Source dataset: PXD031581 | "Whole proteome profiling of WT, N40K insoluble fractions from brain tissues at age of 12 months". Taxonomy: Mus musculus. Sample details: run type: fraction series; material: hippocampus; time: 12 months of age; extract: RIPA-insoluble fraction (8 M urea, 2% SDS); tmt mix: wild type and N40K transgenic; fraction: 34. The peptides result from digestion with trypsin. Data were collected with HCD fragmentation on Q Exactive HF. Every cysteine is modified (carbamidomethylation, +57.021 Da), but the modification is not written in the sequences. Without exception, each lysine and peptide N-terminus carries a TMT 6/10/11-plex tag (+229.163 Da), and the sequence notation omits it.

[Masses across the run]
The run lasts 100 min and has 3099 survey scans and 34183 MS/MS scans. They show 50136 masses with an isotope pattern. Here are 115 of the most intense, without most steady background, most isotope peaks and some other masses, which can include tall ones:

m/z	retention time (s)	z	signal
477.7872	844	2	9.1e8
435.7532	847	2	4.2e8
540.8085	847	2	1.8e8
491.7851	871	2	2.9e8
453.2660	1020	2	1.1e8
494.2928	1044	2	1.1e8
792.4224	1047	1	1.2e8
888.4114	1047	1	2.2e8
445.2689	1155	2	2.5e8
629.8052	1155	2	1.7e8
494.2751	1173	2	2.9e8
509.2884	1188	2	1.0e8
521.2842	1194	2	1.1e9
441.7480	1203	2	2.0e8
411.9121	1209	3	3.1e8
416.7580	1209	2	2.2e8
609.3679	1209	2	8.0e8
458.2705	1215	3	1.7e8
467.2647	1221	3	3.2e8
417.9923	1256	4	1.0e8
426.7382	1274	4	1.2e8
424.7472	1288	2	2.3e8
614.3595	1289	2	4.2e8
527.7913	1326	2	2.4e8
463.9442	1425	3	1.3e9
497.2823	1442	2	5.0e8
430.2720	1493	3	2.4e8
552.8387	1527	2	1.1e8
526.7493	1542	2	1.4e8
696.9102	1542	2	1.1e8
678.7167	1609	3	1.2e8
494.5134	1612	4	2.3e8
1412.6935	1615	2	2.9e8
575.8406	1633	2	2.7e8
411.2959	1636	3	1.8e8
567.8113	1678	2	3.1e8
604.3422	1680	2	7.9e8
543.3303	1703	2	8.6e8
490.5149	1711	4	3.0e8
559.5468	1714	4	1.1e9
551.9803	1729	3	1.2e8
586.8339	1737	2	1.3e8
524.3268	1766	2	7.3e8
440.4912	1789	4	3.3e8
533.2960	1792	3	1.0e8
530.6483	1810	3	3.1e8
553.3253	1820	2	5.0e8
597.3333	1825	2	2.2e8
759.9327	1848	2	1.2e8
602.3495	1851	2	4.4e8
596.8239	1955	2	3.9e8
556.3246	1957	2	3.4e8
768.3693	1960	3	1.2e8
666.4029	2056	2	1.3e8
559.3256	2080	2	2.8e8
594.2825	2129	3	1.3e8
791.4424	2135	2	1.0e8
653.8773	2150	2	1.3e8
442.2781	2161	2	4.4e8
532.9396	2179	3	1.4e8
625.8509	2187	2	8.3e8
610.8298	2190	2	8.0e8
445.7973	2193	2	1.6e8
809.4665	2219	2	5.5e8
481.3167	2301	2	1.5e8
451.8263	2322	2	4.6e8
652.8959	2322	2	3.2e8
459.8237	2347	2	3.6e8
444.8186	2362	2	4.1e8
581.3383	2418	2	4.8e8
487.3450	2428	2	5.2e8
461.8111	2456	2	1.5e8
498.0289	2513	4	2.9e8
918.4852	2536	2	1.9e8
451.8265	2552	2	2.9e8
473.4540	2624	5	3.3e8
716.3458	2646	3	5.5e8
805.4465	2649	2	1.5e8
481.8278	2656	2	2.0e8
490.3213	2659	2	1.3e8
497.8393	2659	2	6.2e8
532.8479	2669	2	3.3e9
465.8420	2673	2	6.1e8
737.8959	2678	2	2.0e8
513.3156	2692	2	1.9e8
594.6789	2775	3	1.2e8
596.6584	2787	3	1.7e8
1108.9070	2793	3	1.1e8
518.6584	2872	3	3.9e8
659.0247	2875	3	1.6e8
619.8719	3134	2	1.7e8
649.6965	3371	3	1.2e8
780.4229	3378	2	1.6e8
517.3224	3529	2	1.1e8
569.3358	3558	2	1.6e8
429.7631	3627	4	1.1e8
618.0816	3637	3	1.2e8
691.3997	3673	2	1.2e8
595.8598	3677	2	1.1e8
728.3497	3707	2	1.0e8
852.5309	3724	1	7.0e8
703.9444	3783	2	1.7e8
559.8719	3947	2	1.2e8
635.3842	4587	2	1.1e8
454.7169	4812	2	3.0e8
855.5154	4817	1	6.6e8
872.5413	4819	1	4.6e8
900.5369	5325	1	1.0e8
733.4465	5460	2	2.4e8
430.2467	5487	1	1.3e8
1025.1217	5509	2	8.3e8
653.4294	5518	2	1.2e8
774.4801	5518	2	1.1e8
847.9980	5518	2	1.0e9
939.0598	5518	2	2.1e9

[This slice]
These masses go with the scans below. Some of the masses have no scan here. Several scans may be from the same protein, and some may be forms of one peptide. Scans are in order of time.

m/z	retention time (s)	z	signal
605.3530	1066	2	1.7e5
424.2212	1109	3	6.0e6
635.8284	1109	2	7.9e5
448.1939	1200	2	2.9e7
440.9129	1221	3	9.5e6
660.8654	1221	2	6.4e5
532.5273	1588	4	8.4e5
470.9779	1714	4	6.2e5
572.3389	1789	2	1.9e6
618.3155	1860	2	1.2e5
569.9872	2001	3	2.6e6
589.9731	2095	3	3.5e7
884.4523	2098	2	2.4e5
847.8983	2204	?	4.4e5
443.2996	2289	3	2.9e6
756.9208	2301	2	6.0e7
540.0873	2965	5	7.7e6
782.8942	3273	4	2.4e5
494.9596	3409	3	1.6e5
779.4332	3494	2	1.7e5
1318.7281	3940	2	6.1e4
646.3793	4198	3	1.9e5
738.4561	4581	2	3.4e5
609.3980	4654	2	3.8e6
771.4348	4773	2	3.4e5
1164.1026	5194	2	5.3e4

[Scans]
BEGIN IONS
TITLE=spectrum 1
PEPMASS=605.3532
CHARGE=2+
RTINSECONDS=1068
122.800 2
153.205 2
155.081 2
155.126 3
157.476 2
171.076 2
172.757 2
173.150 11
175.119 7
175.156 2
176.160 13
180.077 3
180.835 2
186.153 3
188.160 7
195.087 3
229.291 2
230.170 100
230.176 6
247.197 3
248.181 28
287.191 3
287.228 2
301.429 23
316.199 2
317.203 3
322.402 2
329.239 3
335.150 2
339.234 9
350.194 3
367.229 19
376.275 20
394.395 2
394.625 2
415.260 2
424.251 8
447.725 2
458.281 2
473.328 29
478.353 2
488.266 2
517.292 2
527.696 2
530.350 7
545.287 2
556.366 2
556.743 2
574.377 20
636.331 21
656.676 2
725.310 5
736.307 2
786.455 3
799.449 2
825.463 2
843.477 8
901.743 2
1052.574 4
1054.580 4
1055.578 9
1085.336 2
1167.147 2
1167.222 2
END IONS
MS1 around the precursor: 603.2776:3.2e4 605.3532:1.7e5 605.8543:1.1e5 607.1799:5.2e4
Ions assigned: [(376.275, "y1"), (473.328, "y2"), (574.377, "y3"), (786.455, "y5"), (843.477, "y6"), (367.229, "b1"), (424.251, "b2"), (636.331, "b4"), (556.366, "y3-H2O"), (825.463, "y6-H2O"), (339.234, "a1"), (230.170, "tag ion")]
First choice: HGPDTPK
Confidence: 98%

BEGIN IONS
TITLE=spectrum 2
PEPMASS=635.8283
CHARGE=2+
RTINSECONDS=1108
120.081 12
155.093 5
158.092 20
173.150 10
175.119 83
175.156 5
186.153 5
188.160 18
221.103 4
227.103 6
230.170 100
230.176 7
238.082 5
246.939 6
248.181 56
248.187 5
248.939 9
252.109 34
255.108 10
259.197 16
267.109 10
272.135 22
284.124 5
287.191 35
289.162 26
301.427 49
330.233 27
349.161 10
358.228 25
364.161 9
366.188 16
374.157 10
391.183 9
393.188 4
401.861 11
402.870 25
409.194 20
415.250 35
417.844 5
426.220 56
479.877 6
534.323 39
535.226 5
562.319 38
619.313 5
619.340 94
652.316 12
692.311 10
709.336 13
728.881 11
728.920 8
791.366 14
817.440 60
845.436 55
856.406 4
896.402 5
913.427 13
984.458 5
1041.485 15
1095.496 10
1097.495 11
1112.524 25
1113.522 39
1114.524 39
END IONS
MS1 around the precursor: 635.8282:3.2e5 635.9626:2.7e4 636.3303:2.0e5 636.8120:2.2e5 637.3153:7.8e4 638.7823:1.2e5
Ions assigned: [(175.119, "y1"), (289.162, "y2"), (426.220, "y3"), (652.316, "y5"), (709.336, "y6"), (856.406, "y7"), (913.427, "y8"), (984.458, "y9"), (287.191, "b1"), (358.228, "b2"), (415.250, "b3"), (562.319, "b4"), (619.340, "b5"), (845.436, "b7"), (158.092, "y1-NH3"), (272.135, "y2-NH3"), (409.194, "y3-NH3"), (692.311, "y6-NH3"), (896.402, "y8-NH3"), (259.197, "a1"), (330.233, "a2"), (534.323, "a4"), (817.440, "a7"), (227.103, "internal PE"), (252.109, "internal HN"), (267.109, "internal EH"), (284.124, "internal GPE"), (364.161, "internal PEH"), (120.081, "immonium F"), (230.170, "tag ion")]
First choice: GAGFGPEHNR
Confidence: 99%

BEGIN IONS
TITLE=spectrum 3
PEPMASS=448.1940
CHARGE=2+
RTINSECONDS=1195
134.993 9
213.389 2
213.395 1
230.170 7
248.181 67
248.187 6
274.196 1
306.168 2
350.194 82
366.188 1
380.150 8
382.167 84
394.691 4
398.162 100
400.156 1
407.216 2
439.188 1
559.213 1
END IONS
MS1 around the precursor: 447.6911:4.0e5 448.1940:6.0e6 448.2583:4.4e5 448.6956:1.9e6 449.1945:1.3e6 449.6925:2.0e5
Ions assigned: none made
First choice: not identified

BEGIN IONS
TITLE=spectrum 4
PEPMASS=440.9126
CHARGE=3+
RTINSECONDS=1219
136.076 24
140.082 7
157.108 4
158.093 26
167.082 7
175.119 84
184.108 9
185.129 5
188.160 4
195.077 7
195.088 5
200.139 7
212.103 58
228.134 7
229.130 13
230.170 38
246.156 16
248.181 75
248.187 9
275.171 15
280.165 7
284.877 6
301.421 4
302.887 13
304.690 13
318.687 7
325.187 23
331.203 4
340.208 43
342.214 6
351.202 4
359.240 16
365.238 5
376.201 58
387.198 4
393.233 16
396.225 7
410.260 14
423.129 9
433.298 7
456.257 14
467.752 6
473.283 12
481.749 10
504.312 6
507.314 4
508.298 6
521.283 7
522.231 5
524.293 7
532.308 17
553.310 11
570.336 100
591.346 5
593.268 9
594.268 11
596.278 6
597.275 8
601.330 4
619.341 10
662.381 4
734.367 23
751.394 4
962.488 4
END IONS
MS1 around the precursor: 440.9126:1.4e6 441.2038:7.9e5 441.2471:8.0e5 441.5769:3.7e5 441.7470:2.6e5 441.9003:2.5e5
Ions assigned: [(175.119, "y1"), (246.156, "y2"), (359.240, "y3"), (473.283, "y4"), (570.336, "y5"), (393.233, "b1"), (275.171, "b2++"), (318.687, "b3++"), (751.394, "b4"), (376.201, "b4++"), (962.488, "b6"), (481.749, "b6++"), (157.108, "y1-H2O"), (158.093, "y1-NH3"), (229.130, "y2-NH3"), (342.214, "y3-NH3"), (456.257, "y4-NH3"), (553.310, "y5-NH3"), (532.308, "b2-NH3"), (619.341, "b3-NH3"), (734.367, "b4-NH3"), (365.238, "a1"), (184.108, "internal PN-CO"), (185.129, "internal LA"), (200.139, "internal NL-CO"), (212.103, "internal PN"), (228.134, "internal NL"), (325.187, "internal PNL"), (396.225, "internal PNLA"), (136.076, "immonium Y"), (230.170, "tag ion")]
First choice: YRSDPNLAR
Confidence: 99%

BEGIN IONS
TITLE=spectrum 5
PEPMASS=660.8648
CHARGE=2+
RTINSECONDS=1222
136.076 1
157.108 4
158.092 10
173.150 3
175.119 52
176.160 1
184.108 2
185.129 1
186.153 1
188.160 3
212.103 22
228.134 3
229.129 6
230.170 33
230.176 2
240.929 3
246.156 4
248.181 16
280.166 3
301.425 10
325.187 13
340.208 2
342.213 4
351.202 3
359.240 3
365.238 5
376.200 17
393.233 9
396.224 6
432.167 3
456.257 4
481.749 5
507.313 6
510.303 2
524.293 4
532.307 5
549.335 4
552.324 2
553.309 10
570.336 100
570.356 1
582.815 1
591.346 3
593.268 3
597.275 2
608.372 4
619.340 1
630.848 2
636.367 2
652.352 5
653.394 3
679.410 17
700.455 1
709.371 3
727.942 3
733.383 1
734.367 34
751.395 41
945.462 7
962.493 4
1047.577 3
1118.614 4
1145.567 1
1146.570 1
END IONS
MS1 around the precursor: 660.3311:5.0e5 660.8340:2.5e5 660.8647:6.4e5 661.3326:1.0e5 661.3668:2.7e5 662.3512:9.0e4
The same neutral mass as scan 4, at another charge and at about the same time. The peaks in common include scan 4's b4, b4++, b6, b6++, y1, y2, y3 and y5.
Ions assigned: [(175.119, "y1"), (246.156, "y2"), (359.240, "y3"), (570.336, "y5"), (393.233, "b1"), (549.335, "b2"), (636.367, "b3"), (751.395, "b4"), (376.200, "b4++"), (962.493, "b6"), (481.749, "b6++"), (157.108, "y1-H2O"), (158.092, "y1-NH3"), (229.129, "y2-NH3"), (342.213, "y3-NH3"), (456.257, "y4-NH3"), (553.309, "y5-NH3"), (532.307, "b2-NH3"), (619.340, "b3-NH3"), (733.383, "b4-H2O"), (734.367, "b4-NH3"), (945.462, "b6-NH3"), (365.238, "a1"), (608.372, "a3"), (652.352, "p-NH3++"), (184.108, "internal PN-CO"), (185.129, "internal LA"), (212.103, "internal PN"), (228.134, "internal NL"), (325.187, "internal PNL"), (396.224, "internal PNLA"), (136.076, "immonium Y"), (230.170, "tag ion")]
First choice: YRSDPNLAR
Confidence: 99%

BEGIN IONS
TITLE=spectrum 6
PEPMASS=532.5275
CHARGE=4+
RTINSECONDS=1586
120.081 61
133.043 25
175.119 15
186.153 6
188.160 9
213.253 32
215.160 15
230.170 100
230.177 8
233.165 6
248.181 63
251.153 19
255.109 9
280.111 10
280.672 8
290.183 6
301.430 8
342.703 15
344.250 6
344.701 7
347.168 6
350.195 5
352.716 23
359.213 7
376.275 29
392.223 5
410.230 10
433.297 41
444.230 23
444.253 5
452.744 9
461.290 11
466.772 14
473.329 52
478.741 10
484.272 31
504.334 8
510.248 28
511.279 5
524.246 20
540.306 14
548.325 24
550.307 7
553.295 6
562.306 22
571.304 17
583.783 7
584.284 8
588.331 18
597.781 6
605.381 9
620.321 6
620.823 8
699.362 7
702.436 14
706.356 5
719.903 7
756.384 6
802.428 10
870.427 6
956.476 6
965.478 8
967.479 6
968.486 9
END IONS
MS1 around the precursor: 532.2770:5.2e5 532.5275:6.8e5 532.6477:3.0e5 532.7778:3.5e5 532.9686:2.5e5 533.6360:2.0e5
Ions assigned: [(376.275, "y1"), (433.297, "y2"), (548.325, "y3"), (352.716, "y4++"), (410.230, "y5++"), (466.772, "y6++"), (540.306, "y7++"), (620.321, "y8++"), (251.153, "b2++"), (588.331, "b3"), (444.230, "b6++"), (524.246, "b7++"), (597.781, "b8++"), (802.428, "y5-NH3"), (484.272, "b2-NH3"), (571.304, "b3-NH3"), (699.362, "b4-NH3"), (756.384, "b5-NH3"), (870.427, "b6-NH3"), (120.081, "immonium F"), (133.043, "immonium C(cam)"), (230.170, "tag ion"), (620.823, "y8++ iso1")]
First choice: RDSQGNCFIDRDGK isolated at M+1
Confidence: 99%

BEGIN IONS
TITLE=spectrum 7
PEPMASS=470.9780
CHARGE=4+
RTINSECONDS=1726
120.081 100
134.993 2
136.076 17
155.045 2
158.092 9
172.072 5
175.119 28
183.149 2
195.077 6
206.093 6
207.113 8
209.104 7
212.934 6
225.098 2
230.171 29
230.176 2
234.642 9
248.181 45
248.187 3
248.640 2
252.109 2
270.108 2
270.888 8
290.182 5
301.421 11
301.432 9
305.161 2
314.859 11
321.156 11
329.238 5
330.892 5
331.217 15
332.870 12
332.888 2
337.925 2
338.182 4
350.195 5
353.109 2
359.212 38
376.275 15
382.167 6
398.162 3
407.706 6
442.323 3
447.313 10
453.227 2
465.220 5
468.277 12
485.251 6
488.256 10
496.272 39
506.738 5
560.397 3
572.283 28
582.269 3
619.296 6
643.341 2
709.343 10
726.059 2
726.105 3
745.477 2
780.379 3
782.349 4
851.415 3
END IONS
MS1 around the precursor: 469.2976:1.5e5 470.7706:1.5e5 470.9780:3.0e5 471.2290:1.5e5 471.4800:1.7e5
Ions assigned: [(175.119, "y1"), (338.182, "y2"), (485.251, "y3"), (572.283, "y4"), (709.343, "y5"), (780.379, "y6"), (851.415, "y7"), (359.212, "b1"), (496.272, "b2"), (248.640, "b2++"), (643.341, "b3"), (407.706, "b5++"), (465.220, "b6++"), (158.092, "y1-NH3"), (321.156, "y2-NH3"), (582.269, "y10-H2O++"), (506.738, "b7-H2O++"), (331.217, "a1"), (468.277, "a2"), (172.072, "internal GN"), (209.104, "internal AH"), (225.098, "internal HS"), (120.081, "immonium F"), (136.076, "immonium Y"), (230.171, "tag ion")]
First choice: EHFGNDTAAHSFYR
Confidence: 99%

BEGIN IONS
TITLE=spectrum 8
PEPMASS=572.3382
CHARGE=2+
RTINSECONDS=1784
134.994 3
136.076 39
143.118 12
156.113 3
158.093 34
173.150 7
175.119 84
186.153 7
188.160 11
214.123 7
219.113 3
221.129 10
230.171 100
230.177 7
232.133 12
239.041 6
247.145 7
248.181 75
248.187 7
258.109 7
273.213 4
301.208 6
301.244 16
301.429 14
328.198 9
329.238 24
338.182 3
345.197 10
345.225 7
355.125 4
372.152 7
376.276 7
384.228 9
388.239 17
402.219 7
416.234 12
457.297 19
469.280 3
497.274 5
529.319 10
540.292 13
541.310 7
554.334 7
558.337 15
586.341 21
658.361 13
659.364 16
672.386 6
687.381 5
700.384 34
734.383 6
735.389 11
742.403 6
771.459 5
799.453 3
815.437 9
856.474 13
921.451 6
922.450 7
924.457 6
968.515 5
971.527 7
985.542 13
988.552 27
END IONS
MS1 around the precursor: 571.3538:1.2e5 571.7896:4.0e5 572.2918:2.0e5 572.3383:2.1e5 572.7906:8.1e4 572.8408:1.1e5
Ions assigned: [(175.119, "y1"), (345.225, "y3"), (558.337, "y5"), (687.381, "y6"), (815.437, "y7"), (329.238, "b1"), (457.297, "b2"), (586.341, "b3"), (700.384, "b4"), (799.453, "b5"), (856.474, "b6"), (158.093, "y1-NH3"), (328.198, "y3-NH3"), (541.310, "y5-NH3"), (301.244, "a1"), (672.386, "a4"), (771.459, "a5"), (372.152, "internal QEN"), (230.171, "tag ion")]
First choice: VQENVGLR
Confidence: 99%

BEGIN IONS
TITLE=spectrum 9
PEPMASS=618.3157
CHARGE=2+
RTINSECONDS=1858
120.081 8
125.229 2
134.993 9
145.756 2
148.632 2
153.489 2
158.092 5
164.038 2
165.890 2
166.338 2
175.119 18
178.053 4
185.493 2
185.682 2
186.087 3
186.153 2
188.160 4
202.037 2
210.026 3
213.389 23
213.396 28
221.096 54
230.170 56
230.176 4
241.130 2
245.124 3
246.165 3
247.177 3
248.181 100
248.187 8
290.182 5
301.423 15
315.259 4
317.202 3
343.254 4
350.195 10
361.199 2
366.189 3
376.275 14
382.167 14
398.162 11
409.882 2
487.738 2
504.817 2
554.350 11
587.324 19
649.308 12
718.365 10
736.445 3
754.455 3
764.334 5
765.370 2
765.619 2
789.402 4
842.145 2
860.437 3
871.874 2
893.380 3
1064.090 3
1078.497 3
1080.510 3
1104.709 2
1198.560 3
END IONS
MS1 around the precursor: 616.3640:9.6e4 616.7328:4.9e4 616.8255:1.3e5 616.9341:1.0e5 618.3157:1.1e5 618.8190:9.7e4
Ions assigned: [(175.119, "y1"), (649.308, "y6"), (764.334, "y7"), (893.380, "y8"), (343.254, "b1"), (587.324, "b3"), (718.365, "b4"), (789.402, "b5"), (860.437, "b6"), (158.092, "y1-NH3"), (245.124, "y2-NH3"), (315.259, "a1"), (230.170, "tag ion")]
First choice: LEDMAANSR
Confidence: 99%

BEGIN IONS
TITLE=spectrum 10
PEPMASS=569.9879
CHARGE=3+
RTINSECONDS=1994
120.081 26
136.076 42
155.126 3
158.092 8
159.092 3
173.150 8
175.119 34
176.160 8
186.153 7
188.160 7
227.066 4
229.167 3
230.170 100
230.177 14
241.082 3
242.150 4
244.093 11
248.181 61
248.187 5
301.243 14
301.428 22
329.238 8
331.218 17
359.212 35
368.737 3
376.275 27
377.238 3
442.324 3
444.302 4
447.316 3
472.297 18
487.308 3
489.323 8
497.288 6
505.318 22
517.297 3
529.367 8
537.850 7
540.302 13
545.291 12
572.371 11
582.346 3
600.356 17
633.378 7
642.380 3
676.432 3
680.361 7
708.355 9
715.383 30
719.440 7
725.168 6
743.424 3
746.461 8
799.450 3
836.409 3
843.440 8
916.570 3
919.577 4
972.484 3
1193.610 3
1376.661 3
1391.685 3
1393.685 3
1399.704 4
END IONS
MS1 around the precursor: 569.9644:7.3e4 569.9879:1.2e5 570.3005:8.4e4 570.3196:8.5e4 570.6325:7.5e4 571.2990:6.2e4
Ions assigned: [(175.119, "y1"), (368.737, "y4++"), (497.288, "y6++"), (359.212, "b1"), (472.297, "b2"), (600.356, "b3"), (715.383, "b4"), (843.440, "b5"), (972.484, "b6"), (158.092, "y1-NH3"), (719.440, "y4-NH3"), (582.346, "b3-H2O"), (331.218, "a1"), (444.302, "a2"), (120.081, "immonium F"), (230.170, "tag ion")]
First choice: ELQDQEFGKR
Confidence: 99%
Further peaks fit a co-eluting peptide: EWYQETHEK (3+, m/z 569.96): y1 376.275, y2 505.318, b2 545.291, y3 642.380, b3 708.355, y4 743.424, b4 836.409

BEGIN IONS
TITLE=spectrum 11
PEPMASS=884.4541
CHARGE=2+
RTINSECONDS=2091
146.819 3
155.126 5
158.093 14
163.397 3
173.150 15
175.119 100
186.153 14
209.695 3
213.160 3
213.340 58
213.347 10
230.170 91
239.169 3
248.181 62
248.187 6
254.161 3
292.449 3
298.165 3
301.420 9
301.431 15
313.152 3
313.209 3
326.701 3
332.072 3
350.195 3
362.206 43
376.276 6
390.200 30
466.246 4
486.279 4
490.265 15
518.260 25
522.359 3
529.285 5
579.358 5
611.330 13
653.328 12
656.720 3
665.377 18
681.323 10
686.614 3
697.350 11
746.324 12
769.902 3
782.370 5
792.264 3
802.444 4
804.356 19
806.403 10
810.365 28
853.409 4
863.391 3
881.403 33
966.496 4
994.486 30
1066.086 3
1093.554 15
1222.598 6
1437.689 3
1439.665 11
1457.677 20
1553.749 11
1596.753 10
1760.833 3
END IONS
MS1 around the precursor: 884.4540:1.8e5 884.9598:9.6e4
Ions assigned: [(175.119, "y1"), (390.200, "b1"), (518.260, "b2"), (681.323, "b3"), (810.365, "b4"), (881.403, "b5"), (994.486, "b6"), (1093.554, "b7"), (1222.598, "b8"), (1437.689, "b10"), (158.093, "y1-NH3"), (313.209, "y2-H2O"), (529.285, "y4-NH3"), (863.391, "b5-H2O"), (362.206, "a1"), (490.265, "a2"), (653.328, "a3"), (782.370, "a4"), (853.409, "a5"), (966.496, "a6"), (213.160, "internal LV"), (230.170, "tag ion")]
First choice: CQYEALVETNRR
Confidence: 99%

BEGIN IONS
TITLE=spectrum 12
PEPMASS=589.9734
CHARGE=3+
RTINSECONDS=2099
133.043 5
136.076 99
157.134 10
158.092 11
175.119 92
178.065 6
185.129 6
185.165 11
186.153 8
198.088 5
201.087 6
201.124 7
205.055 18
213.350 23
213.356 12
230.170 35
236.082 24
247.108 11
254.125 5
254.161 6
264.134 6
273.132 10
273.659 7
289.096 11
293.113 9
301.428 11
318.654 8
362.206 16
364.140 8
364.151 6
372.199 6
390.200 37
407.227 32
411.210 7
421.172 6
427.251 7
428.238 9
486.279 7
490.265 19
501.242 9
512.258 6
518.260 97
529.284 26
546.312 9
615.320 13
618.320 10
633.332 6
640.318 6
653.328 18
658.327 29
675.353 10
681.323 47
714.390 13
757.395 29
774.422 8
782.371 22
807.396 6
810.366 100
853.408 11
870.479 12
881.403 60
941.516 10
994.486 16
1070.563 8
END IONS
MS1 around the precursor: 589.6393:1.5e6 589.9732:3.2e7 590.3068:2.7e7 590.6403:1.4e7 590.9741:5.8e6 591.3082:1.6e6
The same neutral mass as scan 11, at another charge and at about the same time. Recurring here: scan 11's b1, b2, b3, b4, b5, b6 and y1.
Ions assigned: [(175.119, "y1"), (546.312, "y4"), (273.659, "y4++"), (675.353, "y5"), (774.422, "y6"), (390.200, "b1"), (518.260, "b2"), (681.323, "b3"), (810.366, "b4"), (881.403, "b5"), (994.486, "b6"), (158.092, "y1-NH3"), (427.251, "y3-H2O"), (428.238, "y3-NH3"), (529.284, "y4-NH3"), (658.327, "y5-NH3"), (757.395, "y6-NH3"), (870.479, "y7-NH3"), (941.516, "y8-NH3"), (1070.563, "y9-NH3"), (362.206, "a1"), (490.265, "a2"), (653.328, "a3"), (782.371, "a4"), (853.408, "a5"), (157.134, "internal AL-CO"), (185.129, "internal AL"), (201.087, "internal EA"), (293.113, "internal YE"), (364.151, "internal YEA"), (372.199, "internal TNR"), (421.172, "internal QYE"), (501.242, "internal ETNR"), (133.043, "immonium C(cam)"), (136.076, "immonium Y"), (230.170, "tag ion")]
First choice: CQYEALVETNRR
Confidence: 99%

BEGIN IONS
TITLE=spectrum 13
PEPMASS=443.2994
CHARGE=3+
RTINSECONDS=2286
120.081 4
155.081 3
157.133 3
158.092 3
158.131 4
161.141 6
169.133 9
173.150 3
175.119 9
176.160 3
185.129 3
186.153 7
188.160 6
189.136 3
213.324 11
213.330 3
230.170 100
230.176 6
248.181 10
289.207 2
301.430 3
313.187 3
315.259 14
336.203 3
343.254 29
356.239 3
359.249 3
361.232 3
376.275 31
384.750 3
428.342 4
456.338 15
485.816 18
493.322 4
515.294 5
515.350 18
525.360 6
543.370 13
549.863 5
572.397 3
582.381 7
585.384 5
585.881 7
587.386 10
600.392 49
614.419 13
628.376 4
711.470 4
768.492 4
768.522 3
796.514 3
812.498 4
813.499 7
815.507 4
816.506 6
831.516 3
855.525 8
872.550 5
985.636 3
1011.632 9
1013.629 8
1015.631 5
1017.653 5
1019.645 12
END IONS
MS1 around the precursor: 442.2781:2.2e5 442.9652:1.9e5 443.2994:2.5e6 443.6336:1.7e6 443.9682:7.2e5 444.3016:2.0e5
Ions assigned: [(376.275, "y1"), (872.550, "y6"), (985.636, "y7"), (493.322, "y7++"), (343.254, "b1"), (456.338, "b2"), (543.370, "b3"), (600.392, "b4"), (796.514, "b6"), (359.249, "y1-NH3"), (515.350, "y2-NH3"), (614.419, "y3-NH3"), (711.470, "y4-NH3"), (356.239, "y4-NH3++"), (768.492, "y5-NH3"), (384.750, "y5-NH3++"), (855.525, "y6-NH3"), (525.360, "b3-H2O"), (582.381, "b4-H2O"), (315.259, "a1"), (428.342, "a2"), (572.397, "a4"), (768.522, "a6"), (155.081, "internal GP"), (230.170, "tag ion")]
First choice: LISGPVRK
Confidence: 99%

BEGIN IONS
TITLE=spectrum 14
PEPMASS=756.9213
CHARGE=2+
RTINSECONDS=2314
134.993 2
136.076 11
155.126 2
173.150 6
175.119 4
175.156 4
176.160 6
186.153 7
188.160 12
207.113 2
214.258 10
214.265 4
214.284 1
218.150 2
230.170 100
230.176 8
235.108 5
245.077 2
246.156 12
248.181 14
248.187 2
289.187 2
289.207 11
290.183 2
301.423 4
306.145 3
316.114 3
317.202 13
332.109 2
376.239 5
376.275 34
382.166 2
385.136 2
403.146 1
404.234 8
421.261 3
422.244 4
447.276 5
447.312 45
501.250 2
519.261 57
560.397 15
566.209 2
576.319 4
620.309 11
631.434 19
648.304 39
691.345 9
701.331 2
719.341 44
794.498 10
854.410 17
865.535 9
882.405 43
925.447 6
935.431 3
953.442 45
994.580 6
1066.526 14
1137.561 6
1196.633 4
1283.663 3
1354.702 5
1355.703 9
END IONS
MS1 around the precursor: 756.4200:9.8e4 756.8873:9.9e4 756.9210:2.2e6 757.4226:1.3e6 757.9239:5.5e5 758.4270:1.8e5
Ions assigned: [(376.275, "y1"), (447.312, "y2"), (560.397, "y3"), (631.434, "y4"), (794.498, "y5"), (865.535, "y6"), (994.580, "y7"), (1196.633, "y9"), (317.202, "b1"), (404.234, "b2"), (519.261, "b3"), (648.304, "b4"), (719.341, "b5"), (882.405, "b6"), (953.442, "b7"), (1066.526, "b8"), (1137.561, "b9"), (501.250, "b3-H2O"), (701.331, "b5-H2O"), (935.431, "b7-H2O"), (289.207, "a1"), (376.239, "a2"), (620.309, "a4"), (691.345, "a5"), (854.410, "a6"), (925.447, "a7"), (207.113, "internal AY-CO"), (235.108, "internal AY"), (245.077, "internal DE"), (306.145, "internal AYA"), (316.114, "internal DEA"), (332.109, "internal SDE"), (403.146, "internal SDEA"), (136.076, "immonium Y"), (230.170, "tag ion")]
First choice: SSDEAYAIAK
Confidence: 99%

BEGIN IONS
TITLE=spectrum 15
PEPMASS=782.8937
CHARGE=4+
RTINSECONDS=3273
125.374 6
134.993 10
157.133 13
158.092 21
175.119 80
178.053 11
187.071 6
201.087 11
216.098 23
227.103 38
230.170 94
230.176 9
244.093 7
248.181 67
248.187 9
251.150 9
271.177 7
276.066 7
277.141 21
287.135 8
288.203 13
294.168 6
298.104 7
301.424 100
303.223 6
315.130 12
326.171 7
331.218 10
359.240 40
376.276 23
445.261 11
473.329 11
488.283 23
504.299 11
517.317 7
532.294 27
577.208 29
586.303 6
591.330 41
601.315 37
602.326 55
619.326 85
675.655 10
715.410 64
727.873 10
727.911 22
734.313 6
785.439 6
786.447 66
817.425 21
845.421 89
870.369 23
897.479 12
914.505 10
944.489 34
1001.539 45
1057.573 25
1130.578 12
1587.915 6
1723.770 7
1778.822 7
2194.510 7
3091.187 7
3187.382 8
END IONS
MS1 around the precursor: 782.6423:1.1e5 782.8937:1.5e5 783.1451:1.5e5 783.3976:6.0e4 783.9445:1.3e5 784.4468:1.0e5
Ions assigned: [(175.119, "y1"), (288.203, "y2"), (359.240, "y3"), (488.283, "y4"), (602.326, "y5"), (715.410, "y6"), (786.447, "y7"), (914.505, "y8"), (1001.539, "y9"), (1130.578, "y10"), (601.315, "y11++"), (331.218, "b1"), (445.261, "b3"), (532.294, "b4"), (619.326, "b5"), (845.421, "b7"), (944.489, "b8"), (1057.573, "b9"), (158.092, "y1-NH3"), (271.177, "y2-NH3"), (897.479, "y8-NH3"), (303.223, "a1"), (504.299, "a4"), (591.330, "a5"), (817.425, "a7"), (187.071, "internal DA"), (201.087, "internal AE"), (216.098, "internal SQ"), (227.103, "internal PE"), (244.093, "internal NE"), (251.150, "internal LH"), (276.066, "internal CD"), (287.135, "internal SQA"), (294.168, "internal HR"), (315.130, "internal NEA"), (326.171, "internal PEV"), (577.208, "internal PFGCD"), (230.170, "tag ion")]
First choice: TGGSSPEVLHRPFGCDAESQALNEAIR isolated at M+1
Confidence: 99%

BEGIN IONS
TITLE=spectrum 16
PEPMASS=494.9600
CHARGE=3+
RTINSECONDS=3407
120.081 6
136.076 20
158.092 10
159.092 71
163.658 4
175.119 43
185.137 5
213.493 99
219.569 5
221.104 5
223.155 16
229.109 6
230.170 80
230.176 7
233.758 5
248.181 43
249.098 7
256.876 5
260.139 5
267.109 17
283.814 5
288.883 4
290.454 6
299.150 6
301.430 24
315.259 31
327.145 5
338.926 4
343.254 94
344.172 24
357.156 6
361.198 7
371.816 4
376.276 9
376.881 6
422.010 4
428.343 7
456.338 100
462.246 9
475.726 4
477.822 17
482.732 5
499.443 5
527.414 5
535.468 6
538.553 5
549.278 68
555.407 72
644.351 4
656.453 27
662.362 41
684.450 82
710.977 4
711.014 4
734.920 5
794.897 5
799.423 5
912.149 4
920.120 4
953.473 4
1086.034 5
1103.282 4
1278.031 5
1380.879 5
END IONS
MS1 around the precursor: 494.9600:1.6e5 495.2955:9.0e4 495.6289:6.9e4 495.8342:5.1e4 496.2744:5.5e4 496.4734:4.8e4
Ions assigned: [(175.119, "y1"), (361.198, "y2"), (462.246, "y3"), (549.278, "y4"), (662.362, "y5"), (799.423, "y6"), (343.254, "b1"), (456.338, "b2"), (555.407, "b3"), (684.450, "b4"), (158.092, "y1-NH3"), (344.172, "y2-NH3"), (644.351, "y5-H2O"), (315.259, "a1"), (428.343, "a2"), (527.414, "a3"), (656.453, "a4"), (249.098, "internal EH-H2O"), (267.109, "internal EH"), (159.092, "immonium W"), (230.170, "tag ion")]
First choice: IIVEHISTWR
Confidence: 99%

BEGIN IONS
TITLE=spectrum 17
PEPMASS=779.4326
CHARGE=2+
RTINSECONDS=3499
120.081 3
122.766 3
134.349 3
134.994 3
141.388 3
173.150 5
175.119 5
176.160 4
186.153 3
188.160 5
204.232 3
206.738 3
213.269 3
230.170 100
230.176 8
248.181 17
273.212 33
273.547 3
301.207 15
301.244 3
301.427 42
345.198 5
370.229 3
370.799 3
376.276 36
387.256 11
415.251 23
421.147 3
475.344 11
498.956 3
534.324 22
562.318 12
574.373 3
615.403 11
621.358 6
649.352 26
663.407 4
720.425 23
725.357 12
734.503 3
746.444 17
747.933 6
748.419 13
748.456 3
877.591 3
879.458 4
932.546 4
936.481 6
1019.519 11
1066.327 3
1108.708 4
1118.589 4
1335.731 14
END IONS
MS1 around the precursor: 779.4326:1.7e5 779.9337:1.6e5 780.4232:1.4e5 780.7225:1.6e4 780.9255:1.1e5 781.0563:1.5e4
Ions assigned: [(376.276, "y1"), (475.344, "y2"), (301.207, "b1"), (415.251, "b2"), (562.318, "b3"), (649.352, "b4"), (748.419, "b5"), (879.458, "b6"), (936.481, "b7"), (615.403, "y4-CH4SO"), (746.444, "y5-CH4SO"), (932.546, "y7-CH4SO"), (1019.519, "b8-CH4SO"), (1118.589, "b9-CH4SO"), (273.212, "a1"), (387.256, "a2"), (534.324, "a3"), (621.358, "a4"), (720.425, "a5"), (120.081, "immonium F"), (230.170, "tag ion")]
First choice: ANFSVMGM(ox)VK
Confidence: 90%
Not ruled out: ANFSVM(ox)GMVK (5%)

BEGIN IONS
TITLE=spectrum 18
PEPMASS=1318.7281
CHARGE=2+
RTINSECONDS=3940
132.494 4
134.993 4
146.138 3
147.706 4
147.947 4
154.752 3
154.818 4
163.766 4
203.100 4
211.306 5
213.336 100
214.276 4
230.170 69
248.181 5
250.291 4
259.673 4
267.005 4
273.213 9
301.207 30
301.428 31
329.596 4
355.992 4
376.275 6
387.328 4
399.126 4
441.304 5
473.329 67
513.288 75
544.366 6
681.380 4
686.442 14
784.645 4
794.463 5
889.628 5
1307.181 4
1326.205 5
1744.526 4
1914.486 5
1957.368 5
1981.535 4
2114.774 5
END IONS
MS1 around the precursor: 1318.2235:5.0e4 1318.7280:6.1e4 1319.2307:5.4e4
Ions assigned: [(376.275, "y1"), (473.329, "y2"), (544.366, "y3"), (686.442, "y5"), (301.207, "b1"), (513.288, "b3"), (681.380, "b5"), (794.463, "b6"), (273.213, "a1"), (230.170, "tag ion")]
First choice: APDPAITESDSPGVGVAGVAAAPK isolated at M+1
Confidence: 90%

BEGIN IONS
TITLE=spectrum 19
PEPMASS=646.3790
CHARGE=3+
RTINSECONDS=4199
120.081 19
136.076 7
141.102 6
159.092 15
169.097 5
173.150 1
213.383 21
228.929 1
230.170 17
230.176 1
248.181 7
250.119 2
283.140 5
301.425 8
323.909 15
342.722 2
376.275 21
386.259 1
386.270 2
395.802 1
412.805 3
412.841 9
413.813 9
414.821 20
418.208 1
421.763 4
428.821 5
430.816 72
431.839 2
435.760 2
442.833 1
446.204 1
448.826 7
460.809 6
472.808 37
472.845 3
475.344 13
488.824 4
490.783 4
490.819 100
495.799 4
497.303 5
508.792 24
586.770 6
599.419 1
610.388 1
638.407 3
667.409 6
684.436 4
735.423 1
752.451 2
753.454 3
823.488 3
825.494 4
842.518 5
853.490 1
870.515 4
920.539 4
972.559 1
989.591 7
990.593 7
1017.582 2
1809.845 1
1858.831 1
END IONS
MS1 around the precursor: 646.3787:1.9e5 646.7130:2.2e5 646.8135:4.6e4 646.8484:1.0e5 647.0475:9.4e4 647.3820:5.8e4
Ions assigned: [(376.275, "y1"), (475.344, "y2"), (638.407, "y3"), (752.451, "y4"), (823.488, "y5"), (920.539, "y6"), (386.270, "b1"), (684.436, "b4"), (342.722, "b4++"), (870.515, "b5"), (435.760, "b5++"), (1017.582, "b6"), (735.423, "y4-NH3"), (497.303, "b2-NH3"), (610.388, "b3-NH3"), (667.409, "b4-NH3"), (853.490, "b5-NH3"), (599.419, "a3"), (842.518, "a5"), (989.591, "a6"), (283.140, "internal PAN"), (446.204, "internal PANY"), (120.081, "immonium F"), (136.076, "immonium Y"), (159.092, "immonium W"), (230.170, "tag ion"), (990.593, "a6 iso1")]
First choice: RQIGWFPANYVK
Confidence: 99%

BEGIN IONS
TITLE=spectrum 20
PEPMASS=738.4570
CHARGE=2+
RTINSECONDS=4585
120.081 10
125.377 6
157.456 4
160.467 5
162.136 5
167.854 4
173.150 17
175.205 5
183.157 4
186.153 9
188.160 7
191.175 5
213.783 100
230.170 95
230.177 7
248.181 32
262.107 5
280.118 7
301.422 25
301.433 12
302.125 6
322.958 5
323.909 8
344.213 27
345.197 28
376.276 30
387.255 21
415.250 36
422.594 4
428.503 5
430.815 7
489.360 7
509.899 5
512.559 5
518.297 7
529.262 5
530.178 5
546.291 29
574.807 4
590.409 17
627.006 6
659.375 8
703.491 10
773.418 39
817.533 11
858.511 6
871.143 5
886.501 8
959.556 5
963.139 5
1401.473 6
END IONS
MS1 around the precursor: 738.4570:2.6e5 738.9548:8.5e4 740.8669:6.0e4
Ions assigned: [(376.276, "y1"), (489.360, "y2"), (590.409, "y3"), (703.491, "y4"), (817.533, "y5"), (344.213, "b1"), (415.250, "b2"), (546.291, "b3"), (659.375, "b4"), (773.418, "b5"), (886.501, "b6"), (529.262, "b3-NH3"), (387.255, "a2"), (518.297, "a3"), (858.511, "a6"), (230.170, "tag ion")]
First choice: NAMLNITLK
Confidence: 99%

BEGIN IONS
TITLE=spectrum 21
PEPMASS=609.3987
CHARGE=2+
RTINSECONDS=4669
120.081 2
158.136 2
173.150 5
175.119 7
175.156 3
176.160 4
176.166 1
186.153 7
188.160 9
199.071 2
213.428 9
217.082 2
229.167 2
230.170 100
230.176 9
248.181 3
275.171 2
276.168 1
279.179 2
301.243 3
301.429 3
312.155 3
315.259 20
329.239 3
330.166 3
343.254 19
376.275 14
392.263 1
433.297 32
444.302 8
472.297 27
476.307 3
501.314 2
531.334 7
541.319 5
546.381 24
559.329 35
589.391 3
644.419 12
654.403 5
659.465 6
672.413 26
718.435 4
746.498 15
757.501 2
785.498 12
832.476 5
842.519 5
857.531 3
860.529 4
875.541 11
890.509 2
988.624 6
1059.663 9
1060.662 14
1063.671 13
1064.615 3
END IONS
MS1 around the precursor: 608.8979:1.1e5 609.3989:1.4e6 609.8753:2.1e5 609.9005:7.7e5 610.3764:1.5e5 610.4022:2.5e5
Ions assigned: [(376.275, "y1"), (433.297, "y2"), (546.381, "y3"), (659.465, "y4"), (746.498, "y5"), (875.541, "y6"), (343.254, "b1"), (472.297, "b2"), (559.329, "b3"), (672.413, "b4"), (785.498, "b5"), (842.519, "b6"), (857.531, "y6-H2O"), (541.319, "b3-H2O"), (654.403, "b4-H2O"), (315.259, "a1"), (444.302, "a2"), (531.334, "a3"), (644.419, "a4"), (757.501, "a5"), (199.071, "internal ES-H2O"), (217.082, "internal ES"), (312.155, "internal ESL-H2O"), (330.166, "internal ESL"), (230.170, "tag ion")]
First choice: LESLLGK
Confidence: 55%
Not ruled out: LESLIGK (35%); LESILGK (10%)
Further peaks fit a co-eluting peptide: VFLENVIR (2+, m/z 609.88): y1 175.119, b2 476.307, y4 501.314, b3 589.391, b4 718.435, b5 832.476, y7 890.509

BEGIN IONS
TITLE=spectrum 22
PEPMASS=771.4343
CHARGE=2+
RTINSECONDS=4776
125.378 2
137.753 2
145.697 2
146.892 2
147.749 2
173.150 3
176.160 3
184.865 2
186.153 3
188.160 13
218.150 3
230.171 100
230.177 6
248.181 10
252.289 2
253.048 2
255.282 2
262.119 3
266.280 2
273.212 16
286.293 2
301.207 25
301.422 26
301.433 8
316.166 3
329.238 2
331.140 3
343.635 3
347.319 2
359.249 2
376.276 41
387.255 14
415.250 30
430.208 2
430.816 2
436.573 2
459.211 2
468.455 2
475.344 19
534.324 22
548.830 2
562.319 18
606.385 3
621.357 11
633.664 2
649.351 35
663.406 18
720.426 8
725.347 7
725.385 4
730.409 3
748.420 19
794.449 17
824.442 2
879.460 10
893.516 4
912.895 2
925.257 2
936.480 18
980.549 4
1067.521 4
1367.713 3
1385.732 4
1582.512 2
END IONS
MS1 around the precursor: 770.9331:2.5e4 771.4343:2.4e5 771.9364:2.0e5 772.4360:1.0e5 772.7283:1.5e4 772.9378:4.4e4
Against scan 17, the neutral mass is about 16.00 Da lighter. Recurring here: that scan's b2, b3, b4, b5, b6, b7, y1 and y2.
Ions assigned: [(376.276, "y1"), (475.344, "y2"), (606.385, "y3"), (663.406, "y4"), (794.449, "y5"), (893.516, "y6"), (980.549, "y7"), (301.207, "b1"), (415.250, "b2"), (562.319, "b3"), (649.351, "b4"), (748.420, "b5"), (879.460, "b6"), (936.480, "b7"), (1067.521, "b8"), (359.249, "y1-NH3"), (730.409, "b5-H2O"), (273.212, "a1"), (387.255, "a2"), (534.324, "a3"), (621.357, "a4"), (720.426, "a5"), (262.119, "internal NF"), (230.171, "tag ion")]
First choice: ANFSVMGMVK
Confidence: 99%

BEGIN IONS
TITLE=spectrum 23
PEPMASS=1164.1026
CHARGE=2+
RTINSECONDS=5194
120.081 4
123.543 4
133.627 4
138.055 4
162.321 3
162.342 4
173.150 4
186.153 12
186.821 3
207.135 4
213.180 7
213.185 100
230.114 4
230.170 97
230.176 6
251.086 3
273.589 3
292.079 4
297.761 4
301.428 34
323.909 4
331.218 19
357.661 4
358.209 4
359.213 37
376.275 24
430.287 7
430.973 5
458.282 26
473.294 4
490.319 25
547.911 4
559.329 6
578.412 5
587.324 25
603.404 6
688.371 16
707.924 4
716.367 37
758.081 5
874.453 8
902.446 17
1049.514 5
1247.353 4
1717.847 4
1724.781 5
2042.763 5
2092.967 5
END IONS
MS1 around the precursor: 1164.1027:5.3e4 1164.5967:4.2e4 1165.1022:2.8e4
Ions assigned: [(376.275, "y1"), (490.319, "y2"), (603.404, "y3"), (359.213, "b1"), (458.282, "b2"), (587.324, "b3"), (716.367, "b4"), (902.446, "b5"), (1049.514, "b6"), (1724.781, "b12"), (473.294, "y2-NH3"), (331.218, "a1"), (430.287, "a2"), (559.329, "a3"), (688.371, "a4"), (874.453, "a5"), (120.081, "immonium F"), (230.170, "tag ion")]
First choice: EVEEWFTTQSEELNK
Confidence: 90%

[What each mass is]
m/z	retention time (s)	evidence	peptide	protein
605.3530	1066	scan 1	HGPDTPK	Tsc1
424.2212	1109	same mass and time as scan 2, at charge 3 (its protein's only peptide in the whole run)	GAGFGPEHNR	Ociad2 (rests on one peptide)
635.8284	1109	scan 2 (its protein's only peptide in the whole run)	GAGFGPEHNR	Ociad2 (rests on one peptide)
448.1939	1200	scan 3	unlabelled	-
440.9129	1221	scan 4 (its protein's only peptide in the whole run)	YRSDPNLAR	Rims1 (or a close relative) (rests on one peptide)
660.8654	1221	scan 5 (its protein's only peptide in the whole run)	YRSDPNLAR	Rims1 (or a close relative) (rests on one peptide)
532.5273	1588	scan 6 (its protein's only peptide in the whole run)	RDSQGNCFIDRDGK isolated at M+1	Kctd21 (rests on one peptide)
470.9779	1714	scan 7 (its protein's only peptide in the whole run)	EHFGNDTAAHSFYR	Fbxo25 (rests on one peptide)
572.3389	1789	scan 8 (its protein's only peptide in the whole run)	VQENVGLR	Cep95 (rests on one peptide)
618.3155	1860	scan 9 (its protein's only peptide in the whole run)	LEDMAANSR	Vezt (rests on one peptide)
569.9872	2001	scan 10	ELQDQEFGKR	Tnks1bp1
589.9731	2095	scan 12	CQYEALVETNRR	Krt34 (or a close relative), a contaminant
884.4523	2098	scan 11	CQYEALVETNRR	Krt34 (or a close relative), a contaminant
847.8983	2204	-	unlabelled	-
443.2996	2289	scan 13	LISGPVRK	Itsn1
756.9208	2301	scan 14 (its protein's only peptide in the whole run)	SSDEAYAIAK	Sucla2 (rests on one peptide)
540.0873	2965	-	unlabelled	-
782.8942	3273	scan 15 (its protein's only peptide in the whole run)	TGGSSPEVLHRPFGCDAESQALNEAIR isolated at M+1	Abl2 (rests on one peptide)
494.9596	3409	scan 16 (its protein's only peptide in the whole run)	IIVEHISTWR	Commd9 (rests on one peptide)
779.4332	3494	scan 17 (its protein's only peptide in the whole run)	ANFSVMGM(ox)VK (site uncertain)	Wfs1 (rests on one peptide)
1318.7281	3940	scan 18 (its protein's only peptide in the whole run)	APDPAITESDSPGVGVAGVAAAPK isolated at M+1	Abl2 (rests on one peptide)
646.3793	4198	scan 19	RQIGWFPANYVK	Itsn1
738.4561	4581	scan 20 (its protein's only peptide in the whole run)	NAMLNITLK	Kctd21 (rests on one peptide)
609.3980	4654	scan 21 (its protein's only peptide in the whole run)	LESLLGK (I or L uncertain)	Rtn3 (or a close relative) (rests on one peptide)
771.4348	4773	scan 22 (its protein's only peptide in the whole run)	ANFSVMGMVK	Wfs1 (rests on one peptide)
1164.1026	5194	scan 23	EVEEWFTTQSEELNK	Krt34 (or a close relative), a contaminant

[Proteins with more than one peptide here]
- Scans 6 and 20: 2 peptides of BTB/POZ domain-containing protein KCTD21 (Kctd21, Q3URF8). These scans cover residues 41-54 and 109-117 of its 260 residues.
- Scans 11, 12 and 23: 2 peptides of Keratin, type I cuticular Ha4 (Krt34, Q9D646), a common contaminant. These scans cover residues 230-256 of its 392 residues. 1 of the peptides could also come from a close relative.
- Scans 13 and 19: 2 peptides of Intersectin-1 (Itsn1, Q9Z0R4). These scans cover residues 961-968 and 1116-1127 of its 1714 residues.
- Scans 15 and 18: 2 peptides of Tyrosine-protein kinase ABL2 (Abl2, Q4JIM5). These scans cover residues 68-94 and 866-889 of its 1182 residues.